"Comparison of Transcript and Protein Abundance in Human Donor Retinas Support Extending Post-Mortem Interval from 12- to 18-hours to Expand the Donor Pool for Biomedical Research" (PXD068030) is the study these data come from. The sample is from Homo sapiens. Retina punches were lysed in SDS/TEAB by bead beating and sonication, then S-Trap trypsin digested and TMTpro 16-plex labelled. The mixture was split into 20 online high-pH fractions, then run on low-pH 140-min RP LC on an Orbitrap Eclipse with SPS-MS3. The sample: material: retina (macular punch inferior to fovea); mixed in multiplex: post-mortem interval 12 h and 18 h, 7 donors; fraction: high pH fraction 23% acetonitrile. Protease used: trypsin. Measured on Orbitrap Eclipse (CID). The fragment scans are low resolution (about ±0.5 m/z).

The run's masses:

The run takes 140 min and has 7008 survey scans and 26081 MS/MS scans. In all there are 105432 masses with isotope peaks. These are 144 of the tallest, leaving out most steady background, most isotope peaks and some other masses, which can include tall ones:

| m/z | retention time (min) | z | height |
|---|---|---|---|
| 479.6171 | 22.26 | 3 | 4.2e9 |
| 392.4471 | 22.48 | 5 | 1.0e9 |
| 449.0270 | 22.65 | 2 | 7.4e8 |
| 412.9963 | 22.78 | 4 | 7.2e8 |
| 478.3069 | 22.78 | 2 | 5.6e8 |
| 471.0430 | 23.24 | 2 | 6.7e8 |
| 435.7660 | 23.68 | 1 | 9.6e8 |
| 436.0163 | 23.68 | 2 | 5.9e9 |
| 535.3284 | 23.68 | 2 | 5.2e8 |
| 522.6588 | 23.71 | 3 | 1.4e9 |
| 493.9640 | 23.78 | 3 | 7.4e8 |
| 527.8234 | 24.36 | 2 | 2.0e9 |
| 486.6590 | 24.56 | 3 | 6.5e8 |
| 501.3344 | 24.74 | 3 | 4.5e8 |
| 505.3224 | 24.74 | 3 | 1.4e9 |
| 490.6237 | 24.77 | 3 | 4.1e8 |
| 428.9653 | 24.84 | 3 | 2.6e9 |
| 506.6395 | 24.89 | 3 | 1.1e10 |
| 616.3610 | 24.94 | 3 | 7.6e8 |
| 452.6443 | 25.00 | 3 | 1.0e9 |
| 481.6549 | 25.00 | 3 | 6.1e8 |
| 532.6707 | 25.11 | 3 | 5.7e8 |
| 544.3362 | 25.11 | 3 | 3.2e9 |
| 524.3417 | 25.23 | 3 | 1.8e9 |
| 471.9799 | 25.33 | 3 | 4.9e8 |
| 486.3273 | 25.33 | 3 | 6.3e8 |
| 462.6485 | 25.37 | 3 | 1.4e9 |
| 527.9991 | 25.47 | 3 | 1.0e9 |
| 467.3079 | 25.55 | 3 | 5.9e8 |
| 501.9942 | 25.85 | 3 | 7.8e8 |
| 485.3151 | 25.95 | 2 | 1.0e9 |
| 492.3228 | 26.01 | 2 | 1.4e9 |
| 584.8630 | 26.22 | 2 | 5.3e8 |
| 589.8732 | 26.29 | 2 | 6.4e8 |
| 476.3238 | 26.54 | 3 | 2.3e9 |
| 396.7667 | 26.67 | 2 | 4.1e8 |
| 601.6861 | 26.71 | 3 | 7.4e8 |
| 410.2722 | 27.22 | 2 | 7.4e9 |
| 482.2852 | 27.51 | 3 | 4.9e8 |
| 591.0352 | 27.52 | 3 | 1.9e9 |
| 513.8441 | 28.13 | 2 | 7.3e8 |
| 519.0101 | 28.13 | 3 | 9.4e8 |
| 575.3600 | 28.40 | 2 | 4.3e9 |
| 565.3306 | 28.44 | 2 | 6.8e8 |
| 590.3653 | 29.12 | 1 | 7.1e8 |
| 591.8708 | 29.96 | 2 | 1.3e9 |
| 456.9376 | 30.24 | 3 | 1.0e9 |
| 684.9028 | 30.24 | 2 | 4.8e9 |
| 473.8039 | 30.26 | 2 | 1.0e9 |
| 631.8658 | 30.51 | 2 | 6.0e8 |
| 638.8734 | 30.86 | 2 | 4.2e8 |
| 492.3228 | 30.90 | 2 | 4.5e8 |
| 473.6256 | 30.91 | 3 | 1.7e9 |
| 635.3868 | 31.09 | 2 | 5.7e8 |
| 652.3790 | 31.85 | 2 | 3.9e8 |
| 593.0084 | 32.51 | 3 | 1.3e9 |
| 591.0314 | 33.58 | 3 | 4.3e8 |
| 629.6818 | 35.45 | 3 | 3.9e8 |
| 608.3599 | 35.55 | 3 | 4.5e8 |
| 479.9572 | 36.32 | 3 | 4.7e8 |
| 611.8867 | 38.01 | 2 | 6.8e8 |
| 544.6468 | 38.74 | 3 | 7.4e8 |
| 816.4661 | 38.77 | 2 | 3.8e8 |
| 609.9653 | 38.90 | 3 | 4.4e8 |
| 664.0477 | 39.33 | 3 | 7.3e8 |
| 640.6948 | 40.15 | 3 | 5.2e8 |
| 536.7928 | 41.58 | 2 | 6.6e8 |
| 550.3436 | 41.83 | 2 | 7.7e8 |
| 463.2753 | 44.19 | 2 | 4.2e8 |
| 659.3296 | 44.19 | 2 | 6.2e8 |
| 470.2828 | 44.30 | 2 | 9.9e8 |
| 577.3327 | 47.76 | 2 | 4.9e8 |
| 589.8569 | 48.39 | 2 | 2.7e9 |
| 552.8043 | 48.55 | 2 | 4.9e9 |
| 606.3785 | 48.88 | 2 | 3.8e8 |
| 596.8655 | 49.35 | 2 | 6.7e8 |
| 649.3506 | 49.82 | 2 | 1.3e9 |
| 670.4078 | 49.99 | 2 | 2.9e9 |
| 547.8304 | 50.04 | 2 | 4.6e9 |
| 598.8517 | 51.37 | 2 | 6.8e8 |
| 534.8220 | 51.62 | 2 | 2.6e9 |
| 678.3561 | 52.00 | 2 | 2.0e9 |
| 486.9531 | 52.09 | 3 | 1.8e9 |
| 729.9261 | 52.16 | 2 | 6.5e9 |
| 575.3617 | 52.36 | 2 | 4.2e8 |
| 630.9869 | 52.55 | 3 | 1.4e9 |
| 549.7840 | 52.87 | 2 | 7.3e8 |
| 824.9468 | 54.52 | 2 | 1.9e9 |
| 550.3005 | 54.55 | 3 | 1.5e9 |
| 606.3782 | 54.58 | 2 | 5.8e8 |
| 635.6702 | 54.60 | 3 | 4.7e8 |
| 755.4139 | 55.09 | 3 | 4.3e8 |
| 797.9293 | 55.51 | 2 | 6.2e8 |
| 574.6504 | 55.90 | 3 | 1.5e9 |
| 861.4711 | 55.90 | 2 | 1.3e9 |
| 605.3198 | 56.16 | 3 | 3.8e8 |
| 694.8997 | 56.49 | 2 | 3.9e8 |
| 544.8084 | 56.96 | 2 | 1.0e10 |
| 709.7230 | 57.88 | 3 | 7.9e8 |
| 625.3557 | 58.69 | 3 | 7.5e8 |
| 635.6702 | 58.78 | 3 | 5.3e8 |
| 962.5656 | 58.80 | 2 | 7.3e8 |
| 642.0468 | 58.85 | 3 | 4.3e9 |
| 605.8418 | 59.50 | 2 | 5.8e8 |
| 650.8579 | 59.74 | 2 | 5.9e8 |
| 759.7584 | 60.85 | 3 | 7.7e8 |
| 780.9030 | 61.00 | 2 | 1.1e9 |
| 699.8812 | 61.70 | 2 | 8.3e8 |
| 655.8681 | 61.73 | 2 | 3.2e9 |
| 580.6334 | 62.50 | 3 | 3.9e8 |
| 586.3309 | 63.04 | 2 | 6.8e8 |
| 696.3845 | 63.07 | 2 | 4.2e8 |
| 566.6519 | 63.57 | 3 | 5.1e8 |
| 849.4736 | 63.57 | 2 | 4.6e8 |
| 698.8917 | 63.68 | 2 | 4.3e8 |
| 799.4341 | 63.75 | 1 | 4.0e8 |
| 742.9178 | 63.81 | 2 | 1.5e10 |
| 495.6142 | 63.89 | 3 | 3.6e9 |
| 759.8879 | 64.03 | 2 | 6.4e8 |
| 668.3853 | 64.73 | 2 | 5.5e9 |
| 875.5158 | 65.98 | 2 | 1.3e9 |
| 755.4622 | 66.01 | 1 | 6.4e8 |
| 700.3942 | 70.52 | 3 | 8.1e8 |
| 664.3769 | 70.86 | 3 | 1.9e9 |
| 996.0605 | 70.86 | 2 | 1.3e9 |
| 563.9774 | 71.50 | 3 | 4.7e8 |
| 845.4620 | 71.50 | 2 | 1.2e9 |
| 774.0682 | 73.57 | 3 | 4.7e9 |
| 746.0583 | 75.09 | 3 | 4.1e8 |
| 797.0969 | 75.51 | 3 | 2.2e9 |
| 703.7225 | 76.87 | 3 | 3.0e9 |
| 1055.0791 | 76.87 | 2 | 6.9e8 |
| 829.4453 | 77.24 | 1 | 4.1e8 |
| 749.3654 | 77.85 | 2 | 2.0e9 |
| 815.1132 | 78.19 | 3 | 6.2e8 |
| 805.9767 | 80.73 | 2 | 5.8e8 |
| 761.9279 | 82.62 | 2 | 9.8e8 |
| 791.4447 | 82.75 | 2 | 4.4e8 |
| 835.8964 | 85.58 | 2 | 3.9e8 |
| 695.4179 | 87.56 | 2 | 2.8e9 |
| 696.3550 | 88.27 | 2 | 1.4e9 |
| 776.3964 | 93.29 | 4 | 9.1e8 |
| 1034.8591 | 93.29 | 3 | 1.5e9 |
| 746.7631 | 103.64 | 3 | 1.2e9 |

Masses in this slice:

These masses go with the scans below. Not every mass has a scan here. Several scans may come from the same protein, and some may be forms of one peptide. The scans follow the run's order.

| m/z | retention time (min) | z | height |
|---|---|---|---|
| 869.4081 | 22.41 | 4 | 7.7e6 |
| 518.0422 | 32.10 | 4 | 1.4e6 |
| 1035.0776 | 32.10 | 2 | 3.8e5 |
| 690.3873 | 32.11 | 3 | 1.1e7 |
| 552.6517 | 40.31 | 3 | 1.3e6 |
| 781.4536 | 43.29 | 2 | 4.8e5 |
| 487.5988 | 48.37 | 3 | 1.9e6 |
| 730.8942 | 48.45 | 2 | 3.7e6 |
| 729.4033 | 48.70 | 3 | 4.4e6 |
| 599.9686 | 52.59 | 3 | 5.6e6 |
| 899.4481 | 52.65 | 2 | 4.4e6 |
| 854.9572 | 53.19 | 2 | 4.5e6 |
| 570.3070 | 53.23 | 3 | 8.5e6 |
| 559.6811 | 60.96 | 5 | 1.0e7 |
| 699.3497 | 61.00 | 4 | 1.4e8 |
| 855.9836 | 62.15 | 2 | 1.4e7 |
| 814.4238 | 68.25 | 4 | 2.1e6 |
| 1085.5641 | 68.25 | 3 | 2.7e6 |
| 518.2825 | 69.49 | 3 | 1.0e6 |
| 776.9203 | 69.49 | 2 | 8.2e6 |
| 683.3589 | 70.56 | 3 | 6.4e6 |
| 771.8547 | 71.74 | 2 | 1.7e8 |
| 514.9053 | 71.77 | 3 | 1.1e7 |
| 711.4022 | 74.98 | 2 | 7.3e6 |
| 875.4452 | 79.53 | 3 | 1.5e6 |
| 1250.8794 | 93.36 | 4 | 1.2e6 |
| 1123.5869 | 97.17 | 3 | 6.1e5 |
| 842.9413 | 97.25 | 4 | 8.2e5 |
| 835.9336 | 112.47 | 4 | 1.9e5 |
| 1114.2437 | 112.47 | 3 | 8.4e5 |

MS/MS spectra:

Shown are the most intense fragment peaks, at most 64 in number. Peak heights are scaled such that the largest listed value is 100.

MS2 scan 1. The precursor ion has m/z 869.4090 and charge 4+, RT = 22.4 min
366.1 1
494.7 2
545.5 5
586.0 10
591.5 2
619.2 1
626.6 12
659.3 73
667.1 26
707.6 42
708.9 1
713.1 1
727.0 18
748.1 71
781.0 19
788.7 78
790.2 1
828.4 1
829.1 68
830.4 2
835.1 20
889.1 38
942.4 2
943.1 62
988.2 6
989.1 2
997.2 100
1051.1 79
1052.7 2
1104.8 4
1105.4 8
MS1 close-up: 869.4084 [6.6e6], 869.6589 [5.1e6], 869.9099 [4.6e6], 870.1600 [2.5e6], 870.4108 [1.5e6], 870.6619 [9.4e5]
Fragment ions: none
Matches: no peptide assigned

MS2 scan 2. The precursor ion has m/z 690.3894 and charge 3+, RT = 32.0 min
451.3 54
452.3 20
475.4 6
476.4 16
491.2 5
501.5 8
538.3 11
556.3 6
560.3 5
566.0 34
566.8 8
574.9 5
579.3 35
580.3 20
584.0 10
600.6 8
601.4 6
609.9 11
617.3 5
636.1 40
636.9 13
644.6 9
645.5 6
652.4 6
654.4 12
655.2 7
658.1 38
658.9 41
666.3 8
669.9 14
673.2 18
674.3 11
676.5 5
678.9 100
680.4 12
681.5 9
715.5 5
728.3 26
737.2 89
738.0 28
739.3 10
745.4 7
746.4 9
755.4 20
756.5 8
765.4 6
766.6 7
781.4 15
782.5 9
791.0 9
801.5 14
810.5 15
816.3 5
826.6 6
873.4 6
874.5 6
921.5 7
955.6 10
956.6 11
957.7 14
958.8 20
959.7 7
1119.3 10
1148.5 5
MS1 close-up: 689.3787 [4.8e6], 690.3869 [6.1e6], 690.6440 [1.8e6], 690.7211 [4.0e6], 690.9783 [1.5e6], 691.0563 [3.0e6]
Fragment ions:
451.3: y1
452.3: y1 iso1
475.4: b2
501.5: b7++
566.0: b8++
579.3: y2
617.3: b4
636.1: b10-H2O++
680.4: y3
737.2: b12-H2O++
745.4: b5
781.4: y4
782.5: y4 iso1
873.4: b6
921.5: y6-H2O
Matches: {"[+304.2071]-AVAAQQQESATTQK[+304.2071]": "90%"}
Protein: Short-wave-sensitive opsin 1 (OPN1SW, P03999)

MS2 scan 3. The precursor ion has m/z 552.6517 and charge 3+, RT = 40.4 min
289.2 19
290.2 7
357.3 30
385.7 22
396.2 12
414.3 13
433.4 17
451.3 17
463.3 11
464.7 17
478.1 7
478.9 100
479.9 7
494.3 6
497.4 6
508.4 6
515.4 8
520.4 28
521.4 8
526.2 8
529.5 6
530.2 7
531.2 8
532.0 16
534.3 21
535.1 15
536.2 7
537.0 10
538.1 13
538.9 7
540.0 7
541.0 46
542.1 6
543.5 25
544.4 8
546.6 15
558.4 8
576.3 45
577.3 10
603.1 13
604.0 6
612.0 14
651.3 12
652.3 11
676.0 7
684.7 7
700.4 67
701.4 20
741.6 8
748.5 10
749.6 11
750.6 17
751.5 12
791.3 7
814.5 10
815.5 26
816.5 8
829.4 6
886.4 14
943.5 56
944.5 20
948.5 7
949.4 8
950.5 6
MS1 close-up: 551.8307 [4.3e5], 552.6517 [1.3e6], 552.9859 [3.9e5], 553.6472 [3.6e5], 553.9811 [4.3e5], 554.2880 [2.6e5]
Fragment ions:
357.3: b4++
385.7: b5++
414.3: b6++
463.3: b2 or y9-H2O++
478.9: b7++
541.0: y10++
558.4: b3-H2O
576.3: b3
577.3: b3 iso1
700.4: y6
701.4: y6 iso1
741.6: b12++
829.4: y7
886.4: y8
943.5: y9
944.5: y9 iso1
Matches: {"[+304.2071]-ASLHGGEPTTIIR": "99%"}
Protein: Nidogen-1 (NID1, P14543)

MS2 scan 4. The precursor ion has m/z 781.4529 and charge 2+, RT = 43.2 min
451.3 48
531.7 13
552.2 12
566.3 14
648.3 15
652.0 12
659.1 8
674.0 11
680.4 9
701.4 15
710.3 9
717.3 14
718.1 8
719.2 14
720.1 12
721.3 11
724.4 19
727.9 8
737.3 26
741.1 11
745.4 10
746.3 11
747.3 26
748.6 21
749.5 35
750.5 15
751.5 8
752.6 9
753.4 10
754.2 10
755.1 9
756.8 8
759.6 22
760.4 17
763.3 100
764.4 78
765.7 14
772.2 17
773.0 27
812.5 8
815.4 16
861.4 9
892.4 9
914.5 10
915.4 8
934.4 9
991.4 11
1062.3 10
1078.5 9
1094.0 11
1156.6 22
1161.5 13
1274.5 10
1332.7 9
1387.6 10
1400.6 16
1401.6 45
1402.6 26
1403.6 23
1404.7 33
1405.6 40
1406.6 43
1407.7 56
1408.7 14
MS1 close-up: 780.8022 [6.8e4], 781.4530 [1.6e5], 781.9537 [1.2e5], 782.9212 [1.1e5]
Fragment ions:
648.3: b3
701.4: y7
747.3: b4
772.2: parent-H2O++
815.4: y8
861.4: b5
914.5: y9
1156.6: y11
1161.5: b9
1274.5: b10
1387.6: b11
Matches: {"[+304.2071]-TNQVNSGGVLLR": "90%"}
Protein: Complement C1q subcomponent subunit C (C1QC, P02747)

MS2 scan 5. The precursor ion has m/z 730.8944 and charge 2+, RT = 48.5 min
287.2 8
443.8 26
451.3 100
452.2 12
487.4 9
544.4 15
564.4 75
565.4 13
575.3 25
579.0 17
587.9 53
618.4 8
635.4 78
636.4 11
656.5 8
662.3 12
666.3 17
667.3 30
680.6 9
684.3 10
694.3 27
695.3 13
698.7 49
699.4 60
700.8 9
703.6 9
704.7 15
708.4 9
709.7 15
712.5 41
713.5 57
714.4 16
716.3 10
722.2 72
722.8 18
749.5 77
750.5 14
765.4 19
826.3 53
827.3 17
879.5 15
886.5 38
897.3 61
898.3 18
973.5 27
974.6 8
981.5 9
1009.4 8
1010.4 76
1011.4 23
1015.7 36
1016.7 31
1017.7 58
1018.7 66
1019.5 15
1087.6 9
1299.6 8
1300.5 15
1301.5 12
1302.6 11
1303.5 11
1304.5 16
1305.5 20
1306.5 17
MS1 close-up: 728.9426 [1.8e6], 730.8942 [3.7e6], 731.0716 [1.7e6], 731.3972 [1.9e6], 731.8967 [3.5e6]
Fragment ions:
287.2: b2
443.8: y5++
451.3: y1
452.2: y1 iso1
487.4: y6++
544.4: y7++
564.4: y2
565.4: y2 iso1
575.3: b5
587.9: y8++
618.4: y3-NH3
635.4: y3
636.4: y3 iso1
684.3: a6
694.3: b6-H2O
722.2: parent-H2O++
749.5: y4
750.5: y4 iso1
826.3: b7
827.3: b7 iso1
886.5: y5
897.3: b8
898.3: b8 iso1
973.5: y6
974.6: y6 iso1
1010.4: b9
1011.4: b9 iso1
1087.6: y7
Matches: {"[+42.0106]-PFSNSHNALK[+304.2071]": "99%"}
Protein: Creatine kinase B-type (CKB, P12277)

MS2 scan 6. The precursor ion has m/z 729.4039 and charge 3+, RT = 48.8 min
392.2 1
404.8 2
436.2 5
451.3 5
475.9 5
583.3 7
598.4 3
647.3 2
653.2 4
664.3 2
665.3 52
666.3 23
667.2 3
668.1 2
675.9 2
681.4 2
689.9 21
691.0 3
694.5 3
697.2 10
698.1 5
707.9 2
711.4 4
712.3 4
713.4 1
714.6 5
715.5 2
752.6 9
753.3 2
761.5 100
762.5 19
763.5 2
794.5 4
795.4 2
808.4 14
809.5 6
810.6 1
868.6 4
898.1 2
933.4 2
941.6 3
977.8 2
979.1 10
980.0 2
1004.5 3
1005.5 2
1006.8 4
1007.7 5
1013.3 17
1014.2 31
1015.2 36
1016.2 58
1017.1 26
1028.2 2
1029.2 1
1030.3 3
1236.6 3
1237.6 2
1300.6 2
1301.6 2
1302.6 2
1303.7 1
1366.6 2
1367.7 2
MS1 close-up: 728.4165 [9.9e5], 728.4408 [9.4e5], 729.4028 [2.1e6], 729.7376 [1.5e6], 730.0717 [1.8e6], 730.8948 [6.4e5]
Fragment ions:
451.3: y1
475.9: b6++
598.4: y2
665.3: b4
666.3: b4 iso1
689.9: b10++
697.2: y9++
711.4: y3
752.6: y10-H2O++
761.5: y10++
794.5: b5
795.4: b5 iso1
808.4: y4
809.5: y4 iso1
868.6: b13++
933.4: b6-NH3
1236.6: y8
1237.6: y8 iso1
Matches: {"[+304.2071]-STGDERPTTEPLFK[+304.2071]": "99%"}
Protein: Isoform 2 of Spectrin beta chain, erythrocytic (SPTB, P11277-2)

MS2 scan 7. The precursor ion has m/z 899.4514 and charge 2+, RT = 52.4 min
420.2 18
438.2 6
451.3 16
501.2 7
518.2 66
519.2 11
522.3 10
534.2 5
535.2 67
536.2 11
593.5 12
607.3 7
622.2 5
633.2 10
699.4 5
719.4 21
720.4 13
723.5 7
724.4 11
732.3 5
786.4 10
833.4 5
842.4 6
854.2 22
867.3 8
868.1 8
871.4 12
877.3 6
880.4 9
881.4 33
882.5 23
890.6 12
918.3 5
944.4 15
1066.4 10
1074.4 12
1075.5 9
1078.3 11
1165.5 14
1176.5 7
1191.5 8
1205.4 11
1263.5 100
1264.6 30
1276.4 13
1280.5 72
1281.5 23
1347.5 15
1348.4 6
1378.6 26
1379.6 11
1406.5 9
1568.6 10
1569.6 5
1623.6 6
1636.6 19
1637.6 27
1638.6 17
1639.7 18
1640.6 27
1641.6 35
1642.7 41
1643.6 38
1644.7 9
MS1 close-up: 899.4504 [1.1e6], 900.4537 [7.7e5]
Fragment ions:
451.3: a2
501.2: y5-NH3
518.2: y5
519.2: y5 iso1
607.3: b3
633.2: y6
732.3: y7
880.4: b5
890.6: parent-H2O++
918.3: y8
1066.4: b6
1078.3: y9
1165.5: b7
1191.5: y10
1263.5: b8-NH3
1264.6: b8-NH3 iso1
1280.5: b8
1281.5: b8 iso1
1406.5: y12
1623.6: b12
Matches: {"[+304.2071]-SSQLC[+57.0215]WVDAGTNR": "99%"}
Protein: Nidogen-1 (NID1, P14543)

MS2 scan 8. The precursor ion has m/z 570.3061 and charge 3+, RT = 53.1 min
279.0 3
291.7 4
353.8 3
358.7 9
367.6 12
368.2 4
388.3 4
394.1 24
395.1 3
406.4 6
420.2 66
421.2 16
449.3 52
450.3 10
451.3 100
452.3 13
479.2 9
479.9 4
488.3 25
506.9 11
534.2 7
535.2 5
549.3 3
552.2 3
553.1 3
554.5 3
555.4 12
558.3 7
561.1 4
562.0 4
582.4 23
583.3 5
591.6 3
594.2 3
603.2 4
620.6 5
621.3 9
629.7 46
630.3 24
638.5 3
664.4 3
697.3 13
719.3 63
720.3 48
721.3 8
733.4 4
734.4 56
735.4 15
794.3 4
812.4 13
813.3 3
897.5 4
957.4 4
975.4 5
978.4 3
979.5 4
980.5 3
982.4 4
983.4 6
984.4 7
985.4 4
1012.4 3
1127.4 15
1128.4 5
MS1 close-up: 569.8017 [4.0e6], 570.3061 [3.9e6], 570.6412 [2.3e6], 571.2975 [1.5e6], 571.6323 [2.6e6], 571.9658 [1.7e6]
Fragment ions:
291.7: y2++
358.7: b4-H2O++
367.6: b4++
449.3: b5++
451.3: y1
452.3: y1 iso1
479.2: y5-H2O++
488.3: y5++
506.9: b6++
534.2: b2
555.4: b7-H2O++
582.4: y2
583.3: y2 iso1
621.3: b3
629.7: b8++
697.3: y3
734.4: b4
735.4: b4 iso1
794.3: y4-H2O
812.4: y4
813.3: y4 iso1
897.5: b5
957.4: y5-H2O
975.4: y5
1012.4: b6
1127.4: b7
1128.4: b7 iso1
Matches: {"[+304.2071]-TQSIYDDMK[+304.2071]": "99%"}
Protein: Excitatory amino acid transporter 2 (SLC1A2, P43004)

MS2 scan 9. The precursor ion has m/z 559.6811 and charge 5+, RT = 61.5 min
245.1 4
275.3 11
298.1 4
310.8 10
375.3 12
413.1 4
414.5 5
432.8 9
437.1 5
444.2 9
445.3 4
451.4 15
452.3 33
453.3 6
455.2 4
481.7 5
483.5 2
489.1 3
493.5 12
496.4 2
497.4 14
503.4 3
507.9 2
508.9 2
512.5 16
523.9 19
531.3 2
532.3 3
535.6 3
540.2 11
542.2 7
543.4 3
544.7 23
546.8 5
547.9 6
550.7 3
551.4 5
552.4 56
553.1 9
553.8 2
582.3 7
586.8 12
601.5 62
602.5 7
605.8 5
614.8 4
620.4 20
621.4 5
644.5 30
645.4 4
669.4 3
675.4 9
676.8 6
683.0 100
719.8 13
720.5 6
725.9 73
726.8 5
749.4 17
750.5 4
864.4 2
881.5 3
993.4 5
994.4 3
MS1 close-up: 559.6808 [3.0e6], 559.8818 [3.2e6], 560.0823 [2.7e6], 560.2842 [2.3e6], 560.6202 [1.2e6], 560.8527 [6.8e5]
Fragment ions:
275.3: b2++
310.8: b3++
375.3: b4++
432.8: b5++
444.2: y9+++
451.4: y1
452.3: b1
453.3: b1 iso1
497.4: b6++
552.4: y12+++
601.5: y13+++
620.4: b3
621.4: b3 iso1
644.5: y14+++
669.4: y3
683.0: y15+++
725.9: y16+++
749.4: b4
750.5: b4 iso1
864.4: b5
993.4: b6
994.4: b6 iso1
Matches: {"[+304.2071]-FPAEDEFPDLSAHNNHM[+15.9949]AK[+304.2071]": "99%"}
Protein: Creatine kinase B-type (CKB, P12277)

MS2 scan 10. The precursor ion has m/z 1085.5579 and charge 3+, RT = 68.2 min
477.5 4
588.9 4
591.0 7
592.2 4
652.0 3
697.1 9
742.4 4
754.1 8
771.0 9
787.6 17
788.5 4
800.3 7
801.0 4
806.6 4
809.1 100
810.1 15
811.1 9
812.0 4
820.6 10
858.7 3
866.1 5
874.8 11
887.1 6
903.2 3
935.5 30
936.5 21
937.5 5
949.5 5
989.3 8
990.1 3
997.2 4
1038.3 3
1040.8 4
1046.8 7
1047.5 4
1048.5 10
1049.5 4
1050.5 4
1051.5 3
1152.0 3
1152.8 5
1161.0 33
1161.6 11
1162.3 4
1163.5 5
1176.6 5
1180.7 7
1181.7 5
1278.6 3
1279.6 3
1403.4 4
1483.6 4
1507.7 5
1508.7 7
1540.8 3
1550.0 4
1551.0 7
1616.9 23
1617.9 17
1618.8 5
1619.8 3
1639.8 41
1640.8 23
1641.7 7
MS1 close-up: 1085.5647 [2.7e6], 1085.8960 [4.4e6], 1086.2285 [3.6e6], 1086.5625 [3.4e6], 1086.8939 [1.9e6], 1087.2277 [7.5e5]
Fragment ions:
477.5: b3++
591.0: b5++
697.1: b7++ or y12++
754.1: b8++
820.6: b2-H2O or y7-H2O
874.8: b10++ or y16++
935.5: y8
936.5: y8 iso1
1046.8: b14++
1048.5: b4-H2O
1050.5: y9
1051.5: y9 iso1
1161.0: b16++
1163.5: y10
1180.7: b5
1181.7: b5 iso1
1278.6: y11
1507.7: y14
1540.8: b23++
Matches: {"[+304.2071]-K[+304.2071]TDLNPDNLQGGDDLDPNYVLSSR": "90%"}
Protein: Creatine kinase B-type (CKB, P12277)

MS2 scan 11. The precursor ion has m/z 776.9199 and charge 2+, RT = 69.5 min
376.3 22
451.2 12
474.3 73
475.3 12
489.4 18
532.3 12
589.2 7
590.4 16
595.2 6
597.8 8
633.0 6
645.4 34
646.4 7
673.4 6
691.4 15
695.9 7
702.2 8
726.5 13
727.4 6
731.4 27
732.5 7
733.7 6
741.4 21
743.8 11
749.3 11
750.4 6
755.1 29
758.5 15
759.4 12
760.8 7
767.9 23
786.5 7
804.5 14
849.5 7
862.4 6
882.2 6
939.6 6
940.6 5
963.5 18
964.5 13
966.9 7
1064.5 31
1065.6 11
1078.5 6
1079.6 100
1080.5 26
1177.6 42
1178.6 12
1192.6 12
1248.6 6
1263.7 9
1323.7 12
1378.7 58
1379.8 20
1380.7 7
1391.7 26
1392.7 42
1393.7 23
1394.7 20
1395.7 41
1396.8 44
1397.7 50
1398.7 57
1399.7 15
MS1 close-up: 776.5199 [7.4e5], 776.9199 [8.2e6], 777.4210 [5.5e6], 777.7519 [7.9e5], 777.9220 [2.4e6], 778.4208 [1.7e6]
Fragment ions:
376.3: b1
474.3: y4
475.3: y4 iso1
489.4: b2
590.4: b3
673.4: b4-H2O
691.4: b4
749.3: y6
750.4: y6 iso1
767.9: parent-H2O++
786.5: b5-H2O
804.5: b5
862.4: y7
963.5: y8
1064.5: y9
1065.6: y9 iso1
1079.6: b7
1080.5: b7 iso1
1177.6: y10
1178.6: y10 iso1
1192.6: b8
1263.7: b9
1378.7: b10
1379.8: b10 iso1
Matches: {"[+304.2071]-ALTTLC[+57.0215]DLADR": "99%"}
Protein: Steroid hormone receptor ERR2 (ESRRB, O95718) (or a close relative)

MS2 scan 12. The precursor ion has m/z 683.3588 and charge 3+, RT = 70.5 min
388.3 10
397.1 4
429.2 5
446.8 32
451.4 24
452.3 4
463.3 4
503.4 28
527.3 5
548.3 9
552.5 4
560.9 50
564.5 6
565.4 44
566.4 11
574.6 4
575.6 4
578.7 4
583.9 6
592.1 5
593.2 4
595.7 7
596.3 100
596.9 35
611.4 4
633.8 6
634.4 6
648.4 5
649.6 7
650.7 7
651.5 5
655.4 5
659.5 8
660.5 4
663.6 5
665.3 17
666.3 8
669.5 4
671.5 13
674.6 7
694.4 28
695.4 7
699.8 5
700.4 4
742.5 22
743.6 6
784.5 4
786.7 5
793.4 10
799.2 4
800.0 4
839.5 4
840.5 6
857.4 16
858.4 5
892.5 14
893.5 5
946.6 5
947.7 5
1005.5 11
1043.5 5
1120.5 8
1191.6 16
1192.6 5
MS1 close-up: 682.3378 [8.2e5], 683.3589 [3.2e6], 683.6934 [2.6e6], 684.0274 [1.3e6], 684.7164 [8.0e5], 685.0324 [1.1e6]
Fragment ions:
446.8: b5++
451.4: y1
452.3: y1 iso1
503.4: b6++
548.3: y2-NH3
560.9: b7++
565.4: y2
566.4: y2 iso1
596.3: b8++
665.3: b3
666.3: b3 iso1
694.4: y3
695.4: y3 iso1
742.5: b10++
793.4: b4
839.5: y4-H2O
840.5: y4-NH3
857.4: y4
858.4: y4 iso1
892.5: b5
893.5: b5 iso1
1005.5: b6
1043.5: y6
1120.5: b7
1191.6: b8
1192.6: b8 iso1
Matches: {"[+304.2071]-DMNQVLDAYENK[+304.2071]": "99%"}
Protein: Tryptophan--tRNA ligase, cytoplasmic (WARS1, P23381)

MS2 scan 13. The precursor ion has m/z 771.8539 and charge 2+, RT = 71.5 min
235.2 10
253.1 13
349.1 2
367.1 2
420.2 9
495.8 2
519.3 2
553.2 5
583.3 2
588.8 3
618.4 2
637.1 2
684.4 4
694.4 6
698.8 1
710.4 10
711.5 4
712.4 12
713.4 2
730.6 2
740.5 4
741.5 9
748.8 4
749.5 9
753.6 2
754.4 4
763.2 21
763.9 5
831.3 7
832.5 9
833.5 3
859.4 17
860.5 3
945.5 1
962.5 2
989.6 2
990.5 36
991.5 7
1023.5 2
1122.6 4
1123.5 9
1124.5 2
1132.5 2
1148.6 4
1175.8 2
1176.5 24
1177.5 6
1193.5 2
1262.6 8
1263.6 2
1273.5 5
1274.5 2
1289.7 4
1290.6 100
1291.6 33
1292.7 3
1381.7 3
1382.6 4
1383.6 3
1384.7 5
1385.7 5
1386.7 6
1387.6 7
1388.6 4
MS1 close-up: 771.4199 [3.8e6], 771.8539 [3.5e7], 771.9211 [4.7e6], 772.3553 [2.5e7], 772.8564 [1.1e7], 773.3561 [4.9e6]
Fragment ions:
235.2: y2-H2O
253.1: y2
367.1: y3
420.2: b1
553.2: y4
583.3: b2
694.4: b3-H2O
712.4: b3
713.4: b3 iso1
763.2: parent-H2O++
831.3: y6
859.4: b4
860.5: b4 iso1
990.5: b5
991.5: b5 iso1
1123.5: y8
1124.5: y8 iso1
1148.6: a6
1176.5: b6
1177.5: b6 iso1
1262.6: a7
1273.5: b7-NH3
1274.5: b7-NH3 iso1
1290.6: b7
1291.6: b7 iso1
1387.6: b8
1388.6: b8 iso1
Matches: {"[+304.2071]-DYEFMWNPH": "99%"}
Protein: Creatine kinase B-type (CKB, P12277)

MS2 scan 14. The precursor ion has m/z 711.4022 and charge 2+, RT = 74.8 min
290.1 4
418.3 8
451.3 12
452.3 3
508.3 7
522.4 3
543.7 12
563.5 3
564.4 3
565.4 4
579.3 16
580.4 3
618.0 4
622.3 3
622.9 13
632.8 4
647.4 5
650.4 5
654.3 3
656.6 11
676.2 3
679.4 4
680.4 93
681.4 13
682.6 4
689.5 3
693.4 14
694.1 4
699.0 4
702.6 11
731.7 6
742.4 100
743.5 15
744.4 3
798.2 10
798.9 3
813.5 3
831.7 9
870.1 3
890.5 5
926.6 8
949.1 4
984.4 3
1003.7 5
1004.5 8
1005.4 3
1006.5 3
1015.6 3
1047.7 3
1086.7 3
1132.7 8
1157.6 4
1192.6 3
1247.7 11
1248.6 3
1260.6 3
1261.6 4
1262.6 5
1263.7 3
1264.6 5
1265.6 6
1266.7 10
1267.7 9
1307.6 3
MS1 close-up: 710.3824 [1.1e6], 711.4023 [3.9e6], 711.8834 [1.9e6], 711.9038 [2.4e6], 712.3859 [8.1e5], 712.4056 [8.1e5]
Fragment ions:
290.1: y2
418.3: b1
565.4: b2
680.4: b3
681.4: b3 iso1
702.6: parent-H2O++
742.4: y6
743.5: y6 iso1
890.5: b5
1003.7: b6
1004.5: y8
1005.4: y8 iso1
1132.7: b7
1247.7: b8
1248.6: b8 iso1
Matches: {"[+304.2071]-LFDPIIEDR": "99%"}
Protein: Creatine kinase B-type (CKB, P12277)

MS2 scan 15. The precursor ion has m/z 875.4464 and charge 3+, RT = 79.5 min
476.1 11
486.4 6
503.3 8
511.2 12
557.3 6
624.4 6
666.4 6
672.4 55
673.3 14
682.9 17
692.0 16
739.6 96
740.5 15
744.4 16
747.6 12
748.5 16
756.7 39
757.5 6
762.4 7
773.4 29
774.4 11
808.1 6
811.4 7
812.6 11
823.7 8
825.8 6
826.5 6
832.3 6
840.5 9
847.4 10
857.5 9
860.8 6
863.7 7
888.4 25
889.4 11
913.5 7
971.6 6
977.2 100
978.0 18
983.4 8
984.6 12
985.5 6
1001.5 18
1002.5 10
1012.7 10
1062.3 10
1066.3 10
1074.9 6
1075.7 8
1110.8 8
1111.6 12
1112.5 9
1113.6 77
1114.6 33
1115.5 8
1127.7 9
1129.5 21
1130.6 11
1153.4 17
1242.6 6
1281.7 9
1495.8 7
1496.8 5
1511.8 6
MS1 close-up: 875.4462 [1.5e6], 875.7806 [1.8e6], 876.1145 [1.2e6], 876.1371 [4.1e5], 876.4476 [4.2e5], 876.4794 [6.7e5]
Fragment ions:
476.1: y4
666.4: b3
672.4: y6
673.3: y6 iso1
682.9: b10-H2O++
692.0: b10++
739.6: b11-H2O++
747.6: y14-H2O++
748.5: b11++
756.7: y14++
773.4: y7
774.4: y7 iso1
812.6: b12++
847.4: y16-H2O++
888.4: y8
889.4: y8 iso1
913.5: b5
977.2: b15++
983.4: y9-H2O
984.6: b6
985.5: b6 iso1
1001.5: y9
1002.5: y9 iso1
1066.3: b17-H2O++
1110.8: b18++
1113.6: b7
1114.6: b7 iso1
1129.5: y10
1130.6: y10 iso1
1242.6: y11
1281.7: b9
1495.8: b11
1496.8: b11 iso1
1511.8: y14
Matches: {"[+304.2071]-FTLSC[+57.0215]AEPATLQLDTPVADDR": "99%"}
Protein: Neurexin-2 (NRXN2, Q9P2S2)

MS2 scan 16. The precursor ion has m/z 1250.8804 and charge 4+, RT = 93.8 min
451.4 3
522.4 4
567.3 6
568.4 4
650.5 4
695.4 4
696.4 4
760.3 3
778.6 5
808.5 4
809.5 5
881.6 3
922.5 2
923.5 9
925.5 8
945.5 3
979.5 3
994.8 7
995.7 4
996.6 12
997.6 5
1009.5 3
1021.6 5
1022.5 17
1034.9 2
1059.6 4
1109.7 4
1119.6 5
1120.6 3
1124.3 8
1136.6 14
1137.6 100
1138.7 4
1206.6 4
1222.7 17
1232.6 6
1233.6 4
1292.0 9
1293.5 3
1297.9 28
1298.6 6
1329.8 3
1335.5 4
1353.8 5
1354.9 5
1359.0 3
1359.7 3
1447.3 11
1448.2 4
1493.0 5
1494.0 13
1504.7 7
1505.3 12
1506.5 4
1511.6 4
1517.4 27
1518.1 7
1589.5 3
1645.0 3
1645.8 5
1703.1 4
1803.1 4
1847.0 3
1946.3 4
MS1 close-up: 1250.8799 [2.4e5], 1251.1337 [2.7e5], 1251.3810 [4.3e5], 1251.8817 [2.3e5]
Fragment ions:
451.4: y1
522.4: y2
650.5: y3
695.4: b7++
778.6: y4
808.5: b2
925.5: y5
945.5: b11++
979.5: y6-NH3
996.6: y6
997.6: y6 iso1
1059.6: b13++
1124.3: b14++
1447.3: b20++
1504.7: b21++
1803.1: b27++
Matches: {"[+304.2071]-K[+304.2071]APEPEEEIEEVEESEDEGEDPALDSLSQAIAFQQAK[+304.2071] isolated at M+1": "98%"}
Protein: Zinc finger CCHC-type and RNA-binding motif-containing protein 1 (ZCRB1, Q8TBF4)

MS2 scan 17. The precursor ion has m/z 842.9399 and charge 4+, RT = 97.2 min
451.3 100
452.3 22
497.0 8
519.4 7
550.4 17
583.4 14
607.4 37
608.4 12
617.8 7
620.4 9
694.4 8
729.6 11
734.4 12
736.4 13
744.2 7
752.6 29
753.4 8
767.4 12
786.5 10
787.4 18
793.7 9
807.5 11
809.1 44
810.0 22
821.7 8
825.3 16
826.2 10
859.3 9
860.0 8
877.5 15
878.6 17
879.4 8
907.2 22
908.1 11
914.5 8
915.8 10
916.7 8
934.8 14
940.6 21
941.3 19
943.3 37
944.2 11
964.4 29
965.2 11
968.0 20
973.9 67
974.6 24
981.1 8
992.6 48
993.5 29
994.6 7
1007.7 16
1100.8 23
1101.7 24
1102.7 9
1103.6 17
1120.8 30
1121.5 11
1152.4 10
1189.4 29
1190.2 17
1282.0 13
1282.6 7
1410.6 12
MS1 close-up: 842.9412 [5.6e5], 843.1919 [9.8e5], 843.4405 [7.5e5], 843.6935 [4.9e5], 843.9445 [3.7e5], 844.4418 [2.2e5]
Fragment ions:
451.3: y1
452.3: y1 iso1
497.0: b6++
519.4: b2
550.4: y2
607.4: y3
608.4: y3 iso1
620.4: b3
736.4: y4
807.5: y5
809.1: b12++
859.3: b13++ or b5-H2O
877.5: b5
992.6: b6
993.5: b6 iso1
1101.7: b17++
1152.4: b18++
1189.4: y19++
1282.0: b20++
1410.6: b23++
Matches: {"[+304.2071]-TLTQEDPGDNQITLEEITQMAEGVK[+304.2071]": "90%"}
Protein: Ras-specific guanine nucleotide-releasing factor 1 (RASGRF1, Q13972)

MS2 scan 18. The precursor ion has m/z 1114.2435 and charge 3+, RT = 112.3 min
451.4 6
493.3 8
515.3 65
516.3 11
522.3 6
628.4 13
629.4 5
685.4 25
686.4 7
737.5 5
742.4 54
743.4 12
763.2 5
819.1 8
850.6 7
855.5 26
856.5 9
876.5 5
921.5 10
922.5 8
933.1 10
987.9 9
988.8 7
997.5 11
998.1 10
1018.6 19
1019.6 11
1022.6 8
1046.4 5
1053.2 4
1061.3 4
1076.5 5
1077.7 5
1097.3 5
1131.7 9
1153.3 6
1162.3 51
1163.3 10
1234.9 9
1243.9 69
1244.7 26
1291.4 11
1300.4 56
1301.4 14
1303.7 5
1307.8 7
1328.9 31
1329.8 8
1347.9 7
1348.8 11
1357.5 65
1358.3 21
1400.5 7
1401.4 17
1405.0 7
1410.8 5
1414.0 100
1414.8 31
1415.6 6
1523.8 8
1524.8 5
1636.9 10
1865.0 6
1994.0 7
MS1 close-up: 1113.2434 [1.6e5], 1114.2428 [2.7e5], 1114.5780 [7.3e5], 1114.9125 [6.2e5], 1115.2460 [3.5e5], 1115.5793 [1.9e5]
Fragment ions:
493.3: b2
515.3: y5
516.3: y5 iso1
628.4: y6
629.4: y6 iso1
685.4: y7
686.4: y7 iso1
737.5: b4
742.4: y8
743.4: y8 iso1
819.1: b13++
850.6: b5
855.5: y9
856.5: y9 iso1
876.5: b14++
921.5: b6
933.1: b15++
997.5: b16++
1018.6: y10
1019.6: y10 iso1
1022.6: b7
1131.7: y11 or y21++
1153.3: b19-H2O++
1162.3: b19++
1234.9: b20-H2O++
1243.9: b20++
1291.4: b21-H2O++
1300.4: b21++
1328.9: b22++
1347.9: y13
1357.5: b23++
1410.8: b11
1414.0: b24++
1523.8: b12
1524.8: b12 iso1
1636.9: b13
1865.0: b15
1994.0: b16
Matches: {"[+304.2071]-STPFLATGDSEILDLESELYLGGLPEGGR": "99%"}
Protein: Neurexin-2 (NRXN2, Q9P2S2)

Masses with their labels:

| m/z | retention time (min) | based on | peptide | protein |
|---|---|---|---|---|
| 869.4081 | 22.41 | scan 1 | unlabelled | - |
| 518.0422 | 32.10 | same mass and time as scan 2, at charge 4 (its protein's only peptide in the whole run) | [+304.2071]-AVAAQQQESATTQK[+304.2071] | OPN1SW (rests on one peptide) |
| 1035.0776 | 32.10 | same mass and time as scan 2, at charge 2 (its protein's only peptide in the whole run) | [+304.2071]-AVAAQQQESATTQK[+304.2071] | OPN1SW (rests on one peptide) |
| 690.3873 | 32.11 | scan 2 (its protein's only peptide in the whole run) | [+304.2071]-AVAAQQQESATTQK[+304.2071] | OPN1SW (rests on one peptide) |
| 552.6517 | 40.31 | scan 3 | [+304.2071]-ASLHGGEPTTIIR | NID1 |
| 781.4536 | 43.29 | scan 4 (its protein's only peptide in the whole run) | [+304.2071]-TNQVNSGGVLLR | C1QC (rests on one peptide) |
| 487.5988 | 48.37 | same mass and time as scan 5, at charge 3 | [+42.0106]-PFSNSHNALK[+304.2071] | CKB |
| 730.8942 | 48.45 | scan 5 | [+42.0106]-PFSNSHNALK[+304.2071] | CKB |
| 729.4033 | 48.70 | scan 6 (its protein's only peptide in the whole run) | [+304.2071]-STGDERPTTEPLFK[+304.2071] | SPTB (rests on one peptide) |
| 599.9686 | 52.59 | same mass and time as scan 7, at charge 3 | [+304.2071]-SSQLC[+57.0215]WVDAGTNR | NID1 |
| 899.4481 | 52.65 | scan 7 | [+304.2071]-SSQLC[+57.0215]WVDAGTNR | NID1 |
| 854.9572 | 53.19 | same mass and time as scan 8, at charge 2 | [+304.2071]-TQSIYDDMK[+304.2071] | SLC1A2 |
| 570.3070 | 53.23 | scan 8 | [+304.2071]-TQSIYDDMK[+304.2071] | SLC1A2 |
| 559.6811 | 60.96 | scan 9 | [+304.2071]-FPAEDEFPDLSAHNNHM[+15.9949]AK[+304.2071] | CKB |
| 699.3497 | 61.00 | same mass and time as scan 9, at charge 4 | [+304.2071]-FPAEDEFPDLSAHNNHM[+15.9949]AK[+304.2071] | CKB |
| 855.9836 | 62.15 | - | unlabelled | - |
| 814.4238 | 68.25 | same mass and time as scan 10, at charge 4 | [+304.2071]-K[+304.2071]TDLNPDNLQGGDDLDPNYVLSSR | CKB |
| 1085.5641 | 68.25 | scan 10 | [+304.2071]-K[+304.2071]TDLNPDNLQGGDDLDPNYVLSSR | CKB |
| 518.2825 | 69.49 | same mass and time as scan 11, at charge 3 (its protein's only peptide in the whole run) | [+304.2071]-ALTTLC[+57.0215]DLADR | ESRRB (or a close relative) (rests on one peptide) |
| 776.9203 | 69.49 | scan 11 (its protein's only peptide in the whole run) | [+304.2071]-ALTTLC[+57.0215]DLADR | ESRRB (or a close relative) (rests on one peptide) |
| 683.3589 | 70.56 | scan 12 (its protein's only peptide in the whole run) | [+304.2071]-DMNQVLDAYENK[+304.2071] | WARS1 (rests on one peptide) |
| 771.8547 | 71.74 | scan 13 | [+304.2071]-DYEFMWNPH | CKB |
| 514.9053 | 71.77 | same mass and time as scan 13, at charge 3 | [+304.2071]-DYEFMWNPH | CKB |
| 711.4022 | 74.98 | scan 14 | [+304.2071]-LFDPIIEDR | CKB |
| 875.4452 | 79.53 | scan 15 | [+304.2071]-FTLSC[+57.0215]AEPATLQLDTPVADDR | NRXN2 |
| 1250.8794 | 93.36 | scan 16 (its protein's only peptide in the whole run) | [+304.2071]-K[+304.2071]APEPEEEIEEVEESEDEGEDPALDSLSQAIAFQQAK[+304.2071] isolated at M+1 | ZCRB1 (rests on one peptide) |
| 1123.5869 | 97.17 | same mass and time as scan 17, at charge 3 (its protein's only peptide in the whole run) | [+304.2071]-TLTQEDPGDNQITLEEITQMAEGVK[+304.2071] | RASGRF1 (rests on one peptide) |
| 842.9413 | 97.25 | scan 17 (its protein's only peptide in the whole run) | [+304.2071]-TLTQEDPGDNQITLEEITQMAEGVK[+304.2071] | RASGRF1 (rests on one peptide) |
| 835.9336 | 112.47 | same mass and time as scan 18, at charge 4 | [+304.2071]-STPFLATGDSEILDLESELYLGGLPEGGR | NRXN2 |
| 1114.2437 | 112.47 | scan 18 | [+304.2071]-STPFLATGDSEILDLESELYLGGLPEGGR | NRXN2 |

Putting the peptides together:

- Scans 3 and 7: 2 peptides of Nidogen-1 (NID1, P14543). These scans cover residues 1005-1017 and 1120-1132 of its 1247 residues.
- Scans 5, 9, 10, 13 and 14: 5 peptides of Creatine kinase B-type (CKB, P12277). These scans cover residues 2-11, 14-32, 88-96, 107-130 and 268-276 of its 381 residues.
- Scans 15 and 18: 2 peptides of Neurexin-2 (NRXN2, Q9P2S2). These scans cover residues 91-111 and 608-636 of its 1712 residues.